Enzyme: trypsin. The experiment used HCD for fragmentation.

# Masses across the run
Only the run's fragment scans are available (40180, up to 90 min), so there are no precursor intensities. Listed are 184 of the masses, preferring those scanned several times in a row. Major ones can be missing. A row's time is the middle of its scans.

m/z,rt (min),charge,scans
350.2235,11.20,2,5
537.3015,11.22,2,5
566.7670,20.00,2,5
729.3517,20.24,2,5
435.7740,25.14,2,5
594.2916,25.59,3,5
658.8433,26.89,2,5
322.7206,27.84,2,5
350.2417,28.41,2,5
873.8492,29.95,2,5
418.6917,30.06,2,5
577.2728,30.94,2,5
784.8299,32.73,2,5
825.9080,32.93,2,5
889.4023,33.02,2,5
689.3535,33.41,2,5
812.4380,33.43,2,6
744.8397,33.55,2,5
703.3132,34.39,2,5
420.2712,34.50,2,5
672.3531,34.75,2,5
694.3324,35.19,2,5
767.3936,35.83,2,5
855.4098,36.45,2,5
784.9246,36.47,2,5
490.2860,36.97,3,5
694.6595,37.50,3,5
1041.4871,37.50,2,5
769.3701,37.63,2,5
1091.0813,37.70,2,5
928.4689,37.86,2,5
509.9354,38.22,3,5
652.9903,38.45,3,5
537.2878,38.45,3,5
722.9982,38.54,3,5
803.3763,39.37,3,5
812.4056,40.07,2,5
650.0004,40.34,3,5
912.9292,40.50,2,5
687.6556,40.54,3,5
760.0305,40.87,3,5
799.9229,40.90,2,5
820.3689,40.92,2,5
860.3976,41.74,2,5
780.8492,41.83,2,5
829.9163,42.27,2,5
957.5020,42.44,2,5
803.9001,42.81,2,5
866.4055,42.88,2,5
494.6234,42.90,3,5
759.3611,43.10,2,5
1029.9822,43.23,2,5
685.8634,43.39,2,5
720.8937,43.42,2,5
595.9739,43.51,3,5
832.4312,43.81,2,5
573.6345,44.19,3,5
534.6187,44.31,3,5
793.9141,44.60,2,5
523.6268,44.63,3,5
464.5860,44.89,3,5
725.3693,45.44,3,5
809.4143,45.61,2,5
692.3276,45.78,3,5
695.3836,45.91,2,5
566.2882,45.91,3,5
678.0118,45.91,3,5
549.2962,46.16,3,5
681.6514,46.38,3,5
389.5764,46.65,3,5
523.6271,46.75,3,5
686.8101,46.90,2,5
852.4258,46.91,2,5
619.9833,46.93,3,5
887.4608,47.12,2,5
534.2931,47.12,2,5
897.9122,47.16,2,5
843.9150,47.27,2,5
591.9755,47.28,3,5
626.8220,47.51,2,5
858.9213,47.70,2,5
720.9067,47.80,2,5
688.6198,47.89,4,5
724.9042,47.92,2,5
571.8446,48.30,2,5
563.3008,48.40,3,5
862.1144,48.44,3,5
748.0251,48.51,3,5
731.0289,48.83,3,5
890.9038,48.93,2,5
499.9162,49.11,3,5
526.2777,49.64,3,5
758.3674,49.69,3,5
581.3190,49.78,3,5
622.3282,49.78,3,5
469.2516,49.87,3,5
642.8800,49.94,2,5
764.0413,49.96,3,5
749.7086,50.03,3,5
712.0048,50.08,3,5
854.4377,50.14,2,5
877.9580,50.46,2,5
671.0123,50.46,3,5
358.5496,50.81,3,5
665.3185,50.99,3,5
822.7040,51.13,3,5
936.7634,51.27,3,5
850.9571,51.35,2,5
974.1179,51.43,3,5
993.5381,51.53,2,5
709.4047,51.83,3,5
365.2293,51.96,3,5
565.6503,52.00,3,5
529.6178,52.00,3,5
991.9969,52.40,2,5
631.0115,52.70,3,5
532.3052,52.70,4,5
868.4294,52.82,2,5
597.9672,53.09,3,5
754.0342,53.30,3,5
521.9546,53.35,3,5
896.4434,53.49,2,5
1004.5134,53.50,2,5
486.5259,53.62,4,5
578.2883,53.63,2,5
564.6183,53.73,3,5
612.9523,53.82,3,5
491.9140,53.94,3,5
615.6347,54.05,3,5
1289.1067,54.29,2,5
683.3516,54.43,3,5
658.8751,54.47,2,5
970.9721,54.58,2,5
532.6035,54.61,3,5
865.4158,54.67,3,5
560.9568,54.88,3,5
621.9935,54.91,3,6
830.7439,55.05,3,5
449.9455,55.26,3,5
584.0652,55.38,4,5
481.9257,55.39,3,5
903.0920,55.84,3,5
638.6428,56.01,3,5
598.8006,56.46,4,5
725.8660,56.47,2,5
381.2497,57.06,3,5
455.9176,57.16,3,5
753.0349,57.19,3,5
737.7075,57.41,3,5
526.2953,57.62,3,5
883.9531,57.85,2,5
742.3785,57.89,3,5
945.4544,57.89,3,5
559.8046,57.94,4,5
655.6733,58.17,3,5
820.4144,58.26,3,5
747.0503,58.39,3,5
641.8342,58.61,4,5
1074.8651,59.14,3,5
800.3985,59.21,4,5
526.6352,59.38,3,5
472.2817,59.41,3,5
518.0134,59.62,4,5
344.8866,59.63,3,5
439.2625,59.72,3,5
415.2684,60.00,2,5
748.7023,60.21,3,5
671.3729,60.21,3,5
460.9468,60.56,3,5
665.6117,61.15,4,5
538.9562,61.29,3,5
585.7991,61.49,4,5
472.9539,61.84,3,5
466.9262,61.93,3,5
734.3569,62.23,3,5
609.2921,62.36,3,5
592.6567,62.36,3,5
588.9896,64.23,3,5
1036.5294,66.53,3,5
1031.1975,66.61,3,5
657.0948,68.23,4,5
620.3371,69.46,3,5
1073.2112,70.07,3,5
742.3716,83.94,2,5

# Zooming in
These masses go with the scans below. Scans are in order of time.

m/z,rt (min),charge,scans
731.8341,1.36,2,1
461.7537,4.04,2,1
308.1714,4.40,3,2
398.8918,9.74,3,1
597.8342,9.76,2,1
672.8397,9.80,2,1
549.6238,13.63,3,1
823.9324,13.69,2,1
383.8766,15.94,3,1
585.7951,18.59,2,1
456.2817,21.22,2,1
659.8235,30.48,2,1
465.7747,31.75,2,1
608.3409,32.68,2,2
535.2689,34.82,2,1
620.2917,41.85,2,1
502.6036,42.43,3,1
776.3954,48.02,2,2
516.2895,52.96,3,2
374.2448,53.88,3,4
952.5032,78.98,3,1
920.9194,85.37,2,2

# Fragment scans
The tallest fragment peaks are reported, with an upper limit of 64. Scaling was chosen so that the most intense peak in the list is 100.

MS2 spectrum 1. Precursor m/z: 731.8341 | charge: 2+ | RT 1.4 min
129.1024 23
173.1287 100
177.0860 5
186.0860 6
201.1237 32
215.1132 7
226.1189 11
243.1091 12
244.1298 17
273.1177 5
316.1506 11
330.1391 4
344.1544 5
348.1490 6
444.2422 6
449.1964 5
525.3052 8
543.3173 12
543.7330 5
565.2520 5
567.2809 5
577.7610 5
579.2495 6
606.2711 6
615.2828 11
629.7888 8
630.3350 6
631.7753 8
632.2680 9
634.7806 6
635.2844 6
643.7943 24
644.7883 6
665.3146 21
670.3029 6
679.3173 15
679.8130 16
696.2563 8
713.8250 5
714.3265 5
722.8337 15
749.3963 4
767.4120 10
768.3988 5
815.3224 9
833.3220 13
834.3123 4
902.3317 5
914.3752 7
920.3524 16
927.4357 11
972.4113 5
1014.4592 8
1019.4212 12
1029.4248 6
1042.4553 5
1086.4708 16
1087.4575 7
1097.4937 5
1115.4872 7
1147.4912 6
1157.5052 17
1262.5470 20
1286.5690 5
What each peak is: y2 177.0860, y5 348.1490, y6 449.1964, y8 696.2563, y9 833.3220, y10 920.3524, y11 1019.4212, y13 1262.5470, y13(2+) 631.7753, b2 201.1237, b3 316.1506, b4 444.2422, b5 543.3173, b6 630.3350, b7 767.4120, b8 927.4357, b9 1014.4592, b12(2+) 615.2828, b13 1286.5690, b13(2+) 643.7943, b14(2+) 679.3173, y4-18 273.1177, y5-18 330.1391, y9-18 815.3224, y10-18 902.3317, y12-18(2+) 565.2520, b5-18 525.3052, b7-18 749.3963, b10-18 1097.4937, b11-18(2+) 577.7610, b12-18(2+) 606.2711, b13-18(2+) 634.7806, b13-17(2+) 635.2844, b14-18(2+) 670.3029, a2 173.1287, p-18(2+) 722.8337, internal GGA 186.0860, internal GGGA 243.1091, internal DK 244.1298, b14(2+) iso1 679.8130
Leading candidate: TVDKVSHC[Carbamidomethyl]STGGGAS
Confidence: 0.99

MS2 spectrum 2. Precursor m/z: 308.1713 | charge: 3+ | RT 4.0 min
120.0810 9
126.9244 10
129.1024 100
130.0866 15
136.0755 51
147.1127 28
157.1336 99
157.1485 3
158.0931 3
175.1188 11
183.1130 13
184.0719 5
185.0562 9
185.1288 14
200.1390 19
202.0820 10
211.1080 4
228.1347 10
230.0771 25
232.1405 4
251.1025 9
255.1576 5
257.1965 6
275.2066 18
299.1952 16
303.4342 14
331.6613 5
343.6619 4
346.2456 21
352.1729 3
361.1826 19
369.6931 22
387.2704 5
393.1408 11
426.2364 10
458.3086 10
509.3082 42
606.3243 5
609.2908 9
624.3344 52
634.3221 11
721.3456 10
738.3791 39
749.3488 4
What each peak is: y1 147.1127, y2 275.2066, y3 346.2456, y4 509.3082, y4(2+) 255.1576, y5 624.3344, y6 738.3791, y6(2+) 369.6931, y7(2+) 426.2364, b2 185.1288, y1-18 129.1024, y1-17 130.0866, y2-18 257.1965, y5-18 606.3243, y6-17 721.3456, y6-17(2+) 361.1826, a2 157.1336, internal AK 200.1390, internal ND-28 202.0820, internal LN 228.1347, internal ND 230.0771, internal NDY 393.1408, imm(Y) 136.0755
Leading candidate: ALNDYAKK
Confidence: 0.99

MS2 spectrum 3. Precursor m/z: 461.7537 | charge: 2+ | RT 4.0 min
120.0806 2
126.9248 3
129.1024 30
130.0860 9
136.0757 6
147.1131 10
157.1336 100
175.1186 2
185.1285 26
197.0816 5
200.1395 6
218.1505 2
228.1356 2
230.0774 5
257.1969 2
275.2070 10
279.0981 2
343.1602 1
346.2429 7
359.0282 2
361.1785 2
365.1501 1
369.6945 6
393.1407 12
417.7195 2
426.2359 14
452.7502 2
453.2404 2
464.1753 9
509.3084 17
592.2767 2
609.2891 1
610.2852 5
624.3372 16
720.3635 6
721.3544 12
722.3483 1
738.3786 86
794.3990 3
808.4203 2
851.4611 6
The same neutral mass as scan 2, in a different charge state and at about the same time. The peaks in common include that scan's y1, y2, y3, y4, y5, y6, y6(2+) and y7(2+).
What each peak is: y1 147.1131, y2 275.2070, y3 346.2429, y4 509.3084, y5 624.3372, y6 738.3786, y6(2+) 369.6945, y7 851.4611, y7(2+) 426.2359, b2 185.1285, y1-18 129.1024, y1-17 130.0860, y2-18 257.1969, y6-18 720.3635, y6-17 721.3544, y6-17(2+) 361.1785, y7-17(2+) 417.7195, a2 157.1336, p-18(2+) 452.7502, p-17(2+) 453.2404, internal AK 200.1395, internal LN 228.1356, internal ND 230.0774, internal DY 279.0981, internal LND 343.1602, internal NDY 393.1407, internal NDYA 464.1753, imm(Y) 136.0757
Leading candidate: ALNDYAKK
Confidence: 0.99

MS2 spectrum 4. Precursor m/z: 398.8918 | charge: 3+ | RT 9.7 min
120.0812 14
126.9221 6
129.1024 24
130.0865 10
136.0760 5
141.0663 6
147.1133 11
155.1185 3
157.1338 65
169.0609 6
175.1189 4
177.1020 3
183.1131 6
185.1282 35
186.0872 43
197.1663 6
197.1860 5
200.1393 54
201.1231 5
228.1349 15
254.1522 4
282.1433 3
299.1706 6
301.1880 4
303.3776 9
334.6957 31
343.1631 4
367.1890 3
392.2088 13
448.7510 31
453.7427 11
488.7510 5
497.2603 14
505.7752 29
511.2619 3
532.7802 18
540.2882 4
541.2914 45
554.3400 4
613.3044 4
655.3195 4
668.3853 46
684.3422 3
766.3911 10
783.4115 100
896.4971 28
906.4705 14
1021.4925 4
What each peak is: y1 147.1133, y3 301.1880, y5 554.3400, y6 668.3853, y6(2+) 334.6957, y7 783.4115, y7(2+) 392.2088, y8 896.4971, y8(2+) 448.7510, y9(2+) 505.7752, y10(2+) 541.2914, b2 185.1282, b3 299.1706, y1-18 129.1024, y1-17 130.0865, y7-17 766.3911, y9-17(2+) 497.2603, y10-17(2+) 532.7802, b3-17 282.1433, a2 157.1338, internal AN 186.0872, internal NL-28 200.1393, internal NL 228.1349, internal NLD 343.1631
Leading candidate: LANLDNRPPGK
Confidence: 0.99

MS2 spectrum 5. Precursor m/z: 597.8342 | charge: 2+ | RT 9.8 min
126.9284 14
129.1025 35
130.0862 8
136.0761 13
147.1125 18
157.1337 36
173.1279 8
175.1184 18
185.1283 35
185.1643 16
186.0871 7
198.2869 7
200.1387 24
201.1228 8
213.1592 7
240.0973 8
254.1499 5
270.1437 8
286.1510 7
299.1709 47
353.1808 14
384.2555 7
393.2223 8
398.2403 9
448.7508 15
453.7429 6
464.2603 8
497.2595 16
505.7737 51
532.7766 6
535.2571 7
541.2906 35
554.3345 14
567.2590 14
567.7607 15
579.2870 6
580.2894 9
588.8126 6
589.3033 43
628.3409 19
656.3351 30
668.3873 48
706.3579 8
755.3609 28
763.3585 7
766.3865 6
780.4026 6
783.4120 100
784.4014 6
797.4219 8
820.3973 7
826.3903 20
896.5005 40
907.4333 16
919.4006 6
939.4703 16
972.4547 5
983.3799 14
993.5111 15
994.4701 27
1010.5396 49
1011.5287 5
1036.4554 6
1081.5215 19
The same neutral mass as scan 4, at another charge and at about the same time. Shared peaks include that scan's y1, y5, y6, y7, y8, y8(2+), y9(2+) and y10(2+).
What each peak is: y1 147.1125, y4 398.2403, y5 554.3345, y6 668.3873, y7 783.4120, y8 896.5005, y8(2+) 448.7508, y9 1010.5396, y9(2+) 505.7737, y10(2+) 541.2906, b2 185.1283, b3 299.1709, b7 797.4219, y1-18 129.1025, y1-17 130.0862, y7-17 766.3865, y9-17 993.5111, y9-17(2+) 497.2595, y10-17(2+) 532.7766, b7-17 780.4026, a2 157.1337, internal AN 186.0871
Leading candidate: LANLDNRPPGK
Confidence: 0.99

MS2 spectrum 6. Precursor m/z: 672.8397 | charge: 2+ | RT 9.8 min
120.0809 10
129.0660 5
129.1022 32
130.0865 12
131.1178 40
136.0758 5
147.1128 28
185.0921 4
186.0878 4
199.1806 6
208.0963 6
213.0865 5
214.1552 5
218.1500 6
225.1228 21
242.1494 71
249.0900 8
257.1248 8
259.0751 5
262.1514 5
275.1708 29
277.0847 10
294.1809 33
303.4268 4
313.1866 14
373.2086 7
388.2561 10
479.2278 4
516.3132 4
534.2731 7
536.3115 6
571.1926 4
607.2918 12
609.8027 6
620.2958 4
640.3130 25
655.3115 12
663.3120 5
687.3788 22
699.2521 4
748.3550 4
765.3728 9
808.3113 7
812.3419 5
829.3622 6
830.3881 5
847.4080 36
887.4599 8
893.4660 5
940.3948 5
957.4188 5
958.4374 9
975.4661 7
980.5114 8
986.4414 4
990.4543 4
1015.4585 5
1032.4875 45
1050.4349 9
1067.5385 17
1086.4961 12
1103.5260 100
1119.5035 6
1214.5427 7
What each peak is: y1 147.1128, y2 218.1500, y3 275.1708, y4 388.2561, y5 516.3132, y7 687.3788, y8 847.4080, y9 975.4661, y10 1032.4875, y11 1103.5260, b2 242.1494, b3 313.1866, b8 829.3622, b9 957.4188, y1-18 129.1022, y1-17 130.0865, y8-17 830.3881, y9-17 958.4374, y10-17 1015.4585, y11-17 1086.4961, b2-17 225.1228, b8-17 812.3419, b9-17 940.3948, a2 214.1552, internal AG 129.0660, internal GQ 186.0878, internal QAG 257.1248
Leading candidate: LQAGQC[Carbamidomethyl]GNQIGAK
Confidence: 0.50
Other contenders: IQAGQC[Carbamidomethyl]GNQIGAK [0.50]

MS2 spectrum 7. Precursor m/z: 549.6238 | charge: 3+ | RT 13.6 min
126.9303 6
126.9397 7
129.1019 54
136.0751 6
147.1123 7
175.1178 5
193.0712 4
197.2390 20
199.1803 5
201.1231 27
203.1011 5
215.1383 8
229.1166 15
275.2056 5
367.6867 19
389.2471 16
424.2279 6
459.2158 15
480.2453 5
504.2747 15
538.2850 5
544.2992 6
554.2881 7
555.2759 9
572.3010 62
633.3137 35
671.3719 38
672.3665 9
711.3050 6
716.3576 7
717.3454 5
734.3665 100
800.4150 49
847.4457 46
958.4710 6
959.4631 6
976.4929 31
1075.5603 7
What each peak is: y1 147.1123, y2 275.2056, y3 389.2471, y4 504.2747, y6 734.3665, y6(2+) 367.6867, y7 847.4457, y7(2+) 424.2279, y8 976.4929, y9 1075.5603, y9(2+) 538.2850, y13(2+) 716.3576, b5 459.2158, b6 572.3010, b7 671.3719, b8 800.4150, y1-18 129.1019, y6-17 717.3454, y8-18 958.4710, y8-17 959.4631, b6-18 554.2881, b6-17 555.2759, internal IS 201.1231, internal VE 229.1166
Leading candidate: KSDAGLVEISE[Methyl]DNKK
Confidence: 0.80

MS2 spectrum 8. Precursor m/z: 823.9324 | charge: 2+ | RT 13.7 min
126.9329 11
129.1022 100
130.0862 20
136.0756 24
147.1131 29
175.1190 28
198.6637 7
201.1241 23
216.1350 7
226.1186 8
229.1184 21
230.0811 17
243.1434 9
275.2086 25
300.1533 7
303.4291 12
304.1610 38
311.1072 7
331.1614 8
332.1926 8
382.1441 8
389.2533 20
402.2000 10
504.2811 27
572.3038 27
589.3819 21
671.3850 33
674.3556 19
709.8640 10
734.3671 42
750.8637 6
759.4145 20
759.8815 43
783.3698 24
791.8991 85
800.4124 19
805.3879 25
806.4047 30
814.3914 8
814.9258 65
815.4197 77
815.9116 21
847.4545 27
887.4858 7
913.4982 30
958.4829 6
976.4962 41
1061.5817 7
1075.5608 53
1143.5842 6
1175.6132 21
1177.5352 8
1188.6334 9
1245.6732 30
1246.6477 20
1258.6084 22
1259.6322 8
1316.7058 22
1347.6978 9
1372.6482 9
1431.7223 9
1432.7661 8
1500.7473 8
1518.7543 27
What each peak is: y1 147.1131, y2 275.2086, y3 389.2533, y4 504.2811, y6 734.3671, y7 847.4545, y8 976.4962, y9 1075.5608, y10 1188.6334, y11 1245.6732, y12 1316.7058, y13 1431.7223, y14 1518.7543, y14(2+) 759.8815, b2 216.1350, b3 331.1614, b4 402.2000, b6 572.3038, b7 671.3850, b8 800.4124, b9 913.4982, b11 1143.5842, b12 1258.6084, b13 1372.6482, b14 1500.7473, y1-18 129.1022, y1-17 130.0862, y8-18 958.4829, p-18(2+) 814.9258, p-17(2+) 815.4197, internal IS 201.1241, internal VE 229.1184, internal NK 243.1434
Leading candidate: KSDAGLVEISE[Methyl]DNKK
Confidence: 0.85

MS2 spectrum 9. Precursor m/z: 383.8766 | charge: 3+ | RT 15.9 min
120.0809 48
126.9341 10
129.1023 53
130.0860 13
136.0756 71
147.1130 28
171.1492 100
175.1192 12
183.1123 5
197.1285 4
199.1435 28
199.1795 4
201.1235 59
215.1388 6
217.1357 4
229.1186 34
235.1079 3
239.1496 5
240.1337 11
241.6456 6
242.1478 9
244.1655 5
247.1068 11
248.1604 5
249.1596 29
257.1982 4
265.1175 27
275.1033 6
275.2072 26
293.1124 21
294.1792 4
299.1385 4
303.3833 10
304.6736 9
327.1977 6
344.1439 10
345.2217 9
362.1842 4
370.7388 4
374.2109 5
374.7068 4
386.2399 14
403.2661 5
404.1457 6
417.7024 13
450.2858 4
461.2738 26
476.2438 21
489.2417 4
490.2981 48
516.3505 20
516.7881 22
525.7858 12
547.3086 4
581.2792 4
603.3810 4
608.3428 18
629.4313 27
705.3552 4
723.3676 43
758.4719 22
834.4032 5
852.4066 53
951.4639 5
What each peak is: y1 147.1130, y2 275.2072, y4 461.2738, y5 608.3428, y5(2+) 304.6736, y6 723.3676, y6(2+) 362.1842, y7 852.4066, y8 951.4639, y8(2+) 476.2438, y9(2+) 525.7858, b2 199.1435, y1-18 129.1023, y1-17 130.0860, y2-18 257.1982, y3-18 386.2399, y6-18 705.3552, y7-18 834.4032, y7-18(2+) 417.7024, a2 171.1492, internal VE-28 201.1235, internal VE 229.1186, internal VED 344.1439, imm(F) 120.0809
Leading candidate: VVVEDFGEKK
Confidence: 0.99

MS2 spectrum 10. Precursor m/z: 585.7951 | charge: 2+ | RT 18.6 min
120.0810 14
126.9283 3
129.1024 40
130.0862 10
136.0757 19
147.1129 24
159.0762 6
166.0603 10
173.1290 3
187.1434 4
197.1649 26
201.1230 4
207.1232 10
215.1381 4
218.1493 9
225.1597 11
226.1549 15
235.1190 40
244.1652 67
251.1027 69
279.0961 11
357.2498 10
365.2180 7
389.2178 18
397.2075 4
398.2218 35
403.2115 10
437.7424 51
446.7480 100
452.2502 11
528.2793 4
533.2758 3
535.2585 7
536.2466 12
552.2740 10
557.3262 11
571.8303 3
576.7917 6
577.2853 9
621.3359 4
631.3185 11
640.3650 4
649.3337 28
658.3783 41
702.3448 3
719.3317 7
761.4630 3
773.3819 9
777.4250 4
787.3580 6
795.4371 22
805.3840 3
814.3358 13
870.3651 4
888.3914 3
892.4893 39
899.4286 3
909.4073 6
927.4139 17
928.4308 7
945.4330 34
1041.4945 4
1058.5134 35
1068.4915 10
What each peak is: y1 147.1129, y2 244.1652, y3 357.2498, y5 557.3262, y6 658.3783, y7 795.4371, y7(2+) 398.2218, y8 892.4893, y8(2+) 446.7480, y9(2+) 528.2793, b2 279.0961, b7 814.3358, b8 927.4139, y1-18 129.1024, y1-17 130.0862, y2-18 226.1549, y6-18 640.3650, y7-18 777.4250, y7-18(2+) 389.2178, y8-18(2+) 437.7424, b8-18 909.4073, a2 251.1027, a8 899.4286, p-18(2+) 576.7917, p-17(2+) 577.2853, internal PH-28 207.1232, internal PH 235.1190, internal PHTAE 536.2466, internal PHTAEL 649.3337, imm(Y) 136.0757
Leading candidate: DYPHTAELPK
Confidence: 0.99

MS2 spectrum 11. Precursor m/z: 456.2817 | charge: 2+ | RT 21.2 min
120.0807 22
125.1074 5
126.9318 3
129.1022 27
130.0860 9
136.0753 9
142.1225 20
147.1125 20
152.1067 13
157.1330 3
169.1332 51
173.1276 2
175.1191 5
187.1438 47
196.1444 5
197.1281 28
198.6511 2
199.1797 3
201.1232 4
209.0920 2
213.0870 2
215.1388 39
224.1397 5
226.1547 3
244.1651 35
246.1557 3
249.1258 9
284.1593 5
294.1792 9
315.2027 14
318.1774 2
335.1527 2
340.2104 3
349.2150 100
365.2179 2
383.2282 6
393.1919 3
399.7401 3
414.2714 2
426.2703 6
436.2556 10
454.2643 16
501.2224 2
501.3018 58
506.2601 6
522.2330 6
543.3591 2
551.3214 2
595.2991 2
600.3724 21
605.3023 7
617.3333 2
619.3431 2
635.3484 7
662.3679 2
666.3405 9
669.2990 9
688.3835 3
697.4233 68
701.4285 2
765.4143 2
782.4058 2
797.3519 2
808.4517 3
What each peak is: y1 147.1125, y2 244.1651, y3 315.2027, y4 414.2714, y5 501.3018, y6 600.3724, y7 697.4233, y7(2+) 349.2150, y8(2+) 399.7401, b2 215.1388, y1-18 129.1022, y1-17 130.0860, y2-18 226.1547, y7-18(2+) 340.2104, b2-18 197.1281, b3-18 294.1792, a2 187.1438, internal PVS 284.1593, internal PVSV 383.2282, internal PVSVA 454.2643, internal PVSVAP 551.3214
Leading candidate: LTPVSVAPK
Confidence: 0.99

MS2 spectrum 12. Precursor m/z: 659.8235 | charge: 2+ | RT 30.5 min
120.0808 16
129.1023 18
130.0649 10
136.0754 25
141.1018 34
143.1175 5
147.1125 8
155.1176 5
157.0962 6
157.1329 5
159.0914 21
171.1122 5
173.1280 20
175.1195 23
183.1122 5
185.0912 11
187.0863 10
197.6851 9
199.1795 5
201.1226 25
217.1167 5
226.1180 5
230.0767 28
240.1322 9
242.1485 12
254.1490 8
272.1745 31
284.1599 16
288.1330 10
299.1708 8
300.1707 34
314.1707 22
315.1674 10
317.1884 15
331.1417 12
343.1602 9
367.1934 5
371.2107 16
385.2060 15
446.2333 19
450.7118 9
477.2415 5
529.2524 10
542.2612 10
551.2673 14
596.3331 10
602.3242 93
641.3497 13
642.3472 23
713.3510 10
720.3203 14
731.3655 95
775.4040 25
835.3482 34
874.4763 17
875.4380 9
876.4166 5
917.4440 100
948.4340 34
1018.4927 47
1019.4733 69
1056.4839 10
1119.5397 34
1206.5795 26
What each peak is: y1 175.1195, y4 477.2415, y6 720.3203, y7 835.3482, y8 948.4340, y9 1019.4733, b2 300.1707, b3 371.2107, b6 713.3510, a2 272.1745, internal IDN 343.1602, imm(W) 159.0914
Leading candidate: LWAIDNESSQR
Confidence: 0.95
Apparently also in the isolation window: LSTTWEGVEAAR (2+), giving b2 201.1226, y4 446.2333, y6 602.3242, y7 731.3655, y8 917.4440, y9 1018.4927, y10 1119.5397, y11 1206.5795

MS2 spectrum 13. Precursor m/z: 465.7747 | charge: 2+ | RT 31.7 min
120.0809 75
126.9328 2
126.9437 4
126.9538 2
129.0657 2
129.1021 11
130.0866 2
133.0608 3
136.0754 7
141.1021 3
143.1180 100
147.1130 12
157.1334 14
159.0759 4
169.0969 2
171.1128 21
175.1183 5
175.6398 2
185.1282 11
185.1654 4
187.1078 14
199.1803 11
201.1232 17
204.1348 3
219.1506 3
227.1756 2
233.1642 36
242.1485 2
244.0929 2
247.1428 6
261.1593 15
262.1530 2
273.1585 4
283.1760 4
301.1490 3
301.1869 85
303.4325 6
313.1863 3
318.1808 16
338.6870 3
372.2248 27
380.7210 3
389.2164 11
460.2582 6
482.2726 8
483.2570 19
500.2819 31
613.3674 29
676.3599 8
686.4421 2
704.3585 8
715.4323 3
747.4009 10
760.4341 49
What each peak is: y1 147.1130, y2 204.1348, y3 301.1869, y4 372.2248, y5 500.2819, y6 613.3674, y7 760.4341, y7(2+) 380.7210, b2 171.1128, b3 318.1808, y1-18 129.1021, y1-17 130.0866, y2-17 187.1078, y3-18 283.1760, y5-17 483.2570, a2 143.1180, internal AP-28 141.1021, internal AP 169.0969, internal IF-28 233.1642, internal LQ 242.1485, internal IF 261.1593, internal LQA 313.1863, internal FLQ 389.2164, internal FLQA 460.2582, imm(F) 120.0809
Leading candidate: GIFLQAPGK
Confidence: 0.99

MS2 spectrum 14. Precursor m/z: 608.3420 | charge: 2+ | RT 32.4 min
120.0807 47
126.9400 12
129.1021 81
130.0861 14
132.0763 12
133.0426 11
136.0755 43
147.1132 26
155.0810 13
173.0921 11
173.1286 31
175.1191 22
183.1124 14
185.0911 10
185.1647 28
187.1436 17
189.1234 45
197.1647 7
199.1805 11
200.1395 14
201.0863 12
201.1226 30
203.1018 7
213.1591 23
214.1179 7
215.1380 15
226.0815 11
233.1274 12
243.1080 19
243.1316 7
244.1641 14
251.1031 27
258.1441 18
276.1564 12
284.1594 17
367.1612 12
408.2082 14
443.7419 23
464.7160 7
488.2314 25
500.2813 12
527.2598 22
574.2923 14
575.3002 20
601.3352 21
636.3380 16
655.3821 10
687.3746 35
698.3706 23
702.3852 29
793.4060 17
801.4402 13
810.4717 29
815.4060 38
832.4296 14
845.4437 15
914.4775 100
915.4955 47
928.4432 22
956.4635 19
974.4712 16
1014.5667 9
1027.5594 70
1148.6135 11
What each peak is: y2 189.1234, b7 655.3821, b8 815.4060, b8(2+) 408.2082, b9 914.4775, b10 1027.5594, b6-17(2+) 284.1594, internal VGG 214.1179, imm(C(cam)) 133.0426
Leading candidate: IKEVGGAC[Carbamidomethyl]VLVA
Confidence: 0.90

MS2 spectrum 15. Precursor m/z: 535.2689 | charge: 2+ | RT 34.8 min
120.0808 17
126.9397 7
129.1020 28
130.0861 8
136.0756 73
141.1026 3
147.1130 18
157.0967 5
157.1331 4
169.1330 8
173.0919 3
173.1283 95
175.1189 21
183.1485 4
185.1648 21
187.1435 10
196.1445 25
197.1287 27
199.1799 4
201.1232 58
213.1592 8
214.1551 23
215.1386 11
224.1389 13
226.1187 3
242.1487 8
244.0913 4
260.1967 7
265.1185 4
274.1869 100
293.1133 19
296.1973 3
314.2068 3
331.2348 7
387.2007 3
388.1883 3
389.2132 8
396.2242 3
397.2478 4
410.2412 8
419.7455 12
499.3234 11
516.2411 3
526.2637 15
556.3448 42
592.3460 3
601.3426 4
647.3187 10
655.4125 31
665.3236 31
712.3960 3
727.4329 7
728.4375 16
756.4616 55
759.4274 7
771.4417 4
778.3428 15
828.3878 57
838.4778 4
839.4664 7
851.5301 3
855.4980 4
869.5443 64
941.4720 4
What each peak is: y1 175.1189, y2 274.1869, y3 389.2132, y5 665.3236, y6 828.3878, y7 941.4720, b2 242.1487, y5-18 647.3187, b2-18 224.1389, b3-18 387.2007, b3-17 388.1883, b4-18 516.2411, b6-18 778.3428, a2 214.1551, p-18(2+) 526.2637, imm(F) 120.0808, imm(Y) 136.0756
Leading candidate: QLYEFDVR
Confidence: 0.99

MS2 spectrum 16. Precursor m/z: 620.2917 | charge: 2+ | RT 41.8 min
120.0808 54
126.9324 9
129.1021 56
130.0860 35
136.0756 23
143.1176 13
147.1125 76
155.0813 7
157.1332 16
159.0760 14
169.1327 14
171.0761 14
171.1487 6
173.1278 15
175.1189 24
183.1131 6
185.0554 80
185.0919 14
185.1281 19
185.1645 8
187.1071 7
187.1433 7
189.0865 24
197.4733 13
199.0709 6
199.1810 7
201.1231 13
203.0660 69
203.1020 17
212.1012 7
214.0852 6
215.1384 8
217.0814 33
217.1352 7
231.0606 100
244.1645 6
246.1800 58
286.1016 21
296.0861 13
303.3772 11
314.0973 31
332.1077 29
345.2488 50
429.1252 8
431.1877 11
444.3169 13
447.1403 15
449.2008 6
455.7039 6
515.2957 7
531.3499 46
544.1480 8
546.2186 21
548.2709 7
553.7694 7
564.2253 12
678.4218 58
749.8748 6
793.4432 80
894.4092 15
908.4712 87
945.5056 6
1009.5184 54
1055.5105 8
What each peak is: y1 147.1125, y2 246.1800, y3 345.2488, y4 444.3169, y5 531.3499, y6 678.4218, y7 793.4432, y8 908.4712, y9 1009.5184, b2 231.0606, b3 332.1077, y1-18 129.1021, y1-17 130.0860, y10-18(2+) 553.7694, b3-18 314.0973, b4-18 429.1252, b5-18 544.1480, a2 203.0660, internal SV 187.1071, internal DT-28 189.0865, internal DT-18 199.0709, internal DT 217.0814, internal DFSV 449.2008, imm(F) 120.0808
Leading candidate: DDTDDFSVVVK
Confidence: 0.99

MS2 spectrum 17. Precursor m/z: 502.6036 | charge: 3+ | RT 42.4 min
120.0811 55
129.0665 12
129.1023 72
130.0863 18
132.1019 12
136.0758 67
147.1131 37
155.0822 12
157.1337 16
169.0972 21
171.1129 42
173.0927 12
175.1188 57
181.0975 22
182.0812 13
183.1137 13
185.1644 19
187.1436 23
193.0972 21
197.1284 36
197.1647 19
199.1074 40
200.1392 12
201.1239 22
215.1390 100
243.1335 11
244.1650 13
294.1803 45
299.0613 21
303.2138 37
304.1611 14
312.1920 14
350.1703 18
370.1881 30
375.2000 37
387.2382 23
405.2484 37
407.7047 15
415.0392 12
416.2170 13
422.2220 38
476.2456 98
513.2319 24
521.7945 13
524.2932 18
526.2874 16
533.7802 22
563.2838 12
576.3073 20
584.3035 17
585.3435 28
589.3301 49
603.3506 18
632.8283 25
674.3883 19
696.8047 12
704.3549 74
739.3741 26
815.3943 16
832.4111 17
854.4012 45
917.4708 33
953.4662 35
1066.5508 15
What each peak is: y1 175.1188, y2 304.1611, y3 375.2000, y4 476.2456, y5 589.3301, y6 704.3549, y7 832.4111, b3 405.2484, b5 603.3506, b6 674.3883, b8 917.4708, y7-17 815.3943, y7-18(2+) 407.7047, b3-18 387.2382, b5-18 585.3435, internal LPT-18 294.1803, internal LPT 312.1920, internal PTAQD 513.2319, imm(Y) 136.0758
Leading candidate: KYLPTAQDLTAER
Confidence: 0.99
Apparently also in the isolation window: EIPTIVDYGTDKR (3+), giving b2 243.1335, y2 303.2138, y5 576.3073, y6 739.3741, y7 854.4012, y8 953.4662, y9 1066.5508

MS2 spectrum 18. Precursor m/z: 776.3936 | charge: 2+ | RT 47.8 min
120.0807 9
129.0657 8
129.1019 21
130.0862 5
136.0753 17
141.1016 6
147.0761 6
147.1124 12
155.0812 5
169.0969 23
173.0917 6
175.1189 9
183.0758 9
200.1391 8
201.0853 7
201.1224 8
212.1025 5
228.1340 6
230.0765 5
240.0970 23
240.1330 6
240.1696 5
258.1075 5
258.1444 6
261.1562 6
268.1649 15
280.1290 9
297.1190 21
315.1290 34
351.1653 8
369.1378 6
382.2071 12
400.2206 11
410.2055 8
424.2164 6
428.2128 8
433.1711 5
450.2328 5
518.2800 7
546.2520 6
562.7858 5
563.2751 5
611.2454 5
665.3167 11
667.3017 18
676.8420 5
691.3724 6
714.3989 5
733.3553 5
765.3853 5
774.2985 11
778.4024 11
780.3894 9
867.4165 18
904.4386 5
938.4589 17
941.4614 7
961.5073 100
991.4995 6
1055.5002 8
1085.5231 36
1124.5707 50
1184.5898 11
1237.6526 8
What each peak is: y1 175.1189, y6 765.3853, y8 961.5073, y9 1124.5707, y9(2+) 562.7858, y10 1237.6526, b2 201.0853, b3 315.1290, b4 428.2128, y7-17(2+) 424.2164, b2-18 183.0758, b3-18 297.1190, b4-18 410.2055, a2 173.0917, a4 400.2206, internal NI-28 200.1391, internal NI 228.1340, imm(F) 120.0807, imm(Y) 136.0753
Leading candidate: EANIYPVQVSFER
Confidence: 0.99
Apparently also in the isolation window: EAPAVFASIGADYNK (2+), giving y1 147.1124, y2 261.1562, y6 667.3017, y7 780.3894, y8 867.4165, y9 938.4589, y10 1085.5231, y11 1184.5898

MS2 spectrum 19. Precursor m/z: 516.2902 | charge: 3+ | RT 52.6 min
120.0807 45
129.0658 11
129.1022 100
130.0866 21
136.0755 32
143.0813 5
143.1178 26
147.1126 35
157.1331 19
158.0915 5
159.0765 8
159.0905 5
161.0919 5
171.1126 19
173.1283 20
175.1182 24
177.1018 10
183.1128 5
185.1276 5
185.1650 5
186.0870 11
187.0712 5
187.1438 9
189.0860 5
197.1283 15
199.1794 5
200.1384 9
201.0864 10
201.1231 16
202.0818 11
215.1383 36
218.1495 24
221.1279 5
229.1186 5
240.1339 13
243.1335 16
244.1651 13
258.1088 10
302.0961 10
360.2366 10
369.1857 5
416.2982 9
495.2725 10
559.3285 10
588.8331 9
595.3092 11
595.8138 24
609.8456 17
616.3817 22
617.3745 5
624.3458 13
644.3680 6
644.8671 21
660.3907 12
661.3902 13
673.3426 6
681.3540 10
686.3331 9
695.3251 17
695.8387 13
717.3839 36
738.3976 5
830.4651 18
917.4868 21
What each peak is: y1 147.1126, y2 218.1495, y8 830.4651, y11(2+) 588.8331, y12(2+) 624.3458, b2 171.1126, y1-18 129.1022, y1-17 130.0866, y2-18 200.1384, y2-17 201.1231, a2 143.1178, internal GEA 258.1088, internal ADD 302.0961, imm(F) 120.0807
Leading candidate: LGEAFAKADDVVIAK
Confidence: 0.90

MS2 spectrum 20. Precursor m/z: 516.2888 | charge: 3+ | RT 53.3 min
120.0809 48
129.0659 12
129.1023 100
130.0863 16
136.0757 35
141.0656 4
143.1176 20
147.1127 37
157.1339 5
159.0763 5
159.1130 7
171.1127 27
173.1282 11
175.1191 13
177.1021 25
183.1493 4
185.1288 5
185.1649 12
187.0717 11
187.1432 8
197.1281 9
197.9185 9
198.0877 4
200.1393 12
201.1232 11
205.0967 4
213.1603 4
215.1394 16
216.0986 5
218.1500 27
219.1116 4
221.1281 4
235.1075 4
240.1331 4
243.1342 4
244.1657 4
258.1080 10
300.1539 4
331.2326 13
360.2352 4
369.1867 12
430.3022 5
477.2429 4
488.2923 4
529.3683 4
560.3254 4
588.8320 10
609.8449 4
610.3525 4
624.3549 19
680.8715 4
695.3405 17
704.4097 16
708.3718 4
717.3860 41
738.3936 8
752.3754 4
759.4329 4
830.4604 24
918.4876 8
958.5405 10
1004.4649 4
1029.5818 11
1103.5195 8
Same precursor as scan 19. Recurring here: that scan's b2, y1, y2, y8, y11(2+) and y12(2+).
What each peak is: y1 147.1127, y2 218.1500, y3 331.2326, y4 430.3022, y5 529.3683, y7 759.4329, y8 830.4604, y9 958.5405, y10 1029.5818, y11(2+) 588.8320, y12(2+) 624.3549, b2 171.1127, b3 300.1539, b7 717.3860, y1-18 129.1023, y1-17 130.0863, y2-18 200.1393, y2-17 201.1232, y14-18(2+) 708.3718, a2 143.1176, internal IA-28 157.1339, internal GE-28 159.0763, internal IA 185.1288, internal VI-28 185.1649, internal GE 187.0717, internal VI 213.1603, internal AF 219.1116, internal GEA 258.1080, imm(F) 120.0809
Leading candidate: LGEAFAKADDVVIAK
Confidence: 0.99

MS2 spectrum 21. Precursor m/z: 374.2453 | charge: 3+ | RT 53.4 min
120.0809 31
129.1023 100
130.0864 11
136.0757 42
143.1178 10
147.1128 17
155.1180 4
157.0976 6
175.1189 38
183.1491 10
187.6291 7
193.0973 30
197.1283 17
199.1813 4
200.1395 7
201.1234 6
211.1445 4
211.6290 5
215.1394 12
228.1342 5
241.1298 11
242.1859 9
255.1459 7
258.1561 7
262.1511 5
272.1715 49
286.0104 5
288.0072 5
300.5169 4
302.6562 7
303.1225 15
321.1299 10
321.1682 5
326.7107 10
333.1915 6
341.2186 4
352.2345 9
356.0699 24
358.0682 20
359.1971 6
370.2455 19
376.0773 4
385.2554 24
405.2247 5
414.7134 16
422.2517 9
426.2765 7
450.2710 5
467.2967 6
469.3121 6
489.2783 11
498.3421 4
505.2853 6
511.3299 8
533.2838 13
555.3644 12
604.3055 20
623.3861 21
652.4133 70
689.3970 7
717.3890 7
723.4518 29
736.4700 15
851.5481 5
What each peak is: y1 175.1189, y2 272.1715, y3 385.2554, y4 498.3421, y5 555.3644, y6 652.4133, y6(2+) 326.7107, y7 723.4518, y8 851.5481, y8(2+) 426.2765, y10(2+) 511.3299, b2 157.0976, b5 469.3121, b7 623.3861, b8 736.4700, y2-17 255.1459, a2 129.1023, a3 242.1859, internal IP-28 183.1491, internal KA 200.1395, internal IP 211.1445, internal GIKA 370.2455
Leading candidate: VGIKAPGIIPR
Confidence: 0.99

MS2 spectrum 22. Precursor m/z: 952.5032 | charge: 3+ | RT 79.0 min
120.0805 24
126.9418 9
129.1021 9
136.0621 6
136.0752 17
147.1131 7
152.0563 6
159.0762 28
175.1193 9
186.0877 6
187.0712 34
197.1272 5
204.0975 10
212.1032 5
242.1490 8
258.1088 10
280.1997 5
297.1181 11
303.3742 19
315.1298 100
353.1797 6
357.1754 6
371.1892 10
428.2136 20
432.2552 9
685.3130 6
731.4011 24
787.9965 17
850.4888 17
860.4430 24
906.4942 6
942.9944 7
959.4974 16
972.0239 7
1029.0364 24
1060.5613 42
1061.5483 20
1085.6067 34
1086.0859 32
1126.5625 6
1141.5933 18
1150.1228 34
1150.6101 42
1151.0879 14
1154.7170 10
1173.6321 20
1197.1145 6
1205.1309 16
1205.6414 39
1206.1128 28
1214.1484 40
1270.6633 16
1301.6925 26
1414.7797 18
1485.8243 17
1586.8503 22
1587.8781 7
What each peak is: y1 175.1193, y3 432.2552, y6 731.4011, y7 860.4430, y8 959.4974, y9 1060.5613, y10 1173.6321, y11 1301.6925, y12 1414.7797, y13 1485.8243, y14 1586.8503, y15(2+) 850.4888, y17(2+) 972.0239, y18(2+) 1029.0364, y19(2+) 1085.6067, y20(2+) 1150.1228, y21(2+) 1214.1484, y22(2+) 1270.6633, b2 187.0712, b3 315.1298, b4 428.2136, b6 685.3130, y16-17(2+) 906.4942, y20-17(2+) 1141.5933, y21-18(2+) 1205.1309, y21-17(2+) 1205.6414, b3-18 297.1181, a2 159.0762, internal QI 242.1490, internal QE 258.1088, internal IQE-18 353.1797, internal ELN 357.1754, internal IQE 371.1892
Leading candidate: DAQIQELNNELTALQLTVEGLEKER isolated at M+1
Confidence: 0.99

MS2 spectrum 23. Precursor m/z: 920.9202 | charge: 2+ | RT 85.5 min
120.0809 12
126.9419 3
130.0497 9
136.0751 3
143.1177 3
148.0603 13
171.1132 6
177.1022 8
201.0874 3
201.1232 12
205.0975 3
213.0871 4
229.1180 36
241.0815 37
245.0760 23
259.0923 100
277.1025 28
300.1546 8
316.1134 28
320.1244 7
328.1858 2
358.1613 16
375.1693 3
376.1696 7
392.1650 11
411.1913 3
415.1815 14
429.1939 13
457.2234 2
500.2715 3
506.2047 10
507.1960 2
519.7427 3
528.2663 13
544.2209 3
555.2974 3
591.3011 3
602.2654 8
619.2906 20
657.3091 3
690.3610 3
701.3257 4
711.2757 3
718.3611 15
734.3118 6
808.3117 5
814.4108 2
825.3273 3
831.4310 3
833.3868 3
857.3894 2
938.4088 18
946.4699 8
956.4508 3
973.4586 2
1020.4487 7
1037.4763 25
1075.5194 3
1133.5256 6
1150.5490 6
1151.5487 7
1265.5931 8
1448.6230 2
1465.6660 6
What each peak is: y1 148.0603, y2 277.1025, y3 376.1696, b2 205.0975, b3 320.1244, b6 711.2757, b7 825.3273, b8 938.4088, b9 1037.4763, b10 1150.5490, b11 1265.5931, b13 1465.6660, y1-18 130.0497, y2-18 259.0923, y3-18 358.1613, y4-18 429.1939, b9-17 1020.4487, b10-17 1133.5256, a2 177.1022, internal AV-28 143.1177, internal AV 171.1132, internal EA 201.0874, internal LD-28 201.1232, internal DP 213.0871, internal LD 229.1180, internal DE 245.0760, internal EAV 300.1546, internal DEA 316.1134, internal VLD 328.1858, internal M[Oxidation]NL 375.1693, internal PFM[Oxidation] 392.1650, internal DEAV 415.1815, internal PFM[Oxidation]N 506.2047, internal PFM[Oxidation]NL 619.2906, internal PFM[Oxidation]NLV 718.3611, imm(F) 120.0809, b10 iso1 1151.5487
Leading candidate: GFDPFM[Oxidation]NLVLDEAVEE
Confidence: 0.98

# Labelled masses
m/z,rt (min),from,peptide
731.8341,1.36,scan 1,TVDKVSHC[Carbamidomethyl]STGGGAS
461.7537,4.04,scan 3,ALNDYAKK
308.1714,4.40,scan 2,ALNDYAKK
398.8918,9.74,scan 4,LANLDNRPPGK
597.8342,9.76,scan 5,LANLDNRPPGK
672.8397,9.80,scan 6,LQAGQC[Carbamidomethyl]GNQIGAK (I or L uncertain)
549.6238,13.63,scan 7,KSDAGLVEISE[Methyl]DNKK (uncertain)
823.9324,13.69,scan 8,KSDAGLVEISE[Methyl]DNKK
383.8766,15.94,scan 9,VVVEDFGEKK
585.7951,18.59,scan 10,DYPHTAELPK
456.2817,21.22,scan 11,LTPVSVAPK
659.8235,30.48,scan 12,LWAIDNESSQR
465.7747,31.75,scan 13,GIFLQAPGK
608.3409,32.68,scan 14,IKEVGGAC[Carbamidomethyl]VLVA
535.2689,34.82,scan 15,QLYEFDVR
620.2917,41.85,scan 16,DDTDDFSVVVK
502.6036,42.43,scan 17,KYLPTAQDLTAER
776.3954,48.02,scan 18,EANIYPVQVSFER
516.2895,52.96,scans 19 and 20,LGEAFAKADDVVIAK
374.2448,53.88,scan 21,VGIKAPGIIPR
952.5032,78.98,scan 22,DAQIQELNNELTALQLTVEGLEKER isolated at M+1
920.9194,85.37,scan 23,GFDPFM[Oxidation]NLVLDEAVEE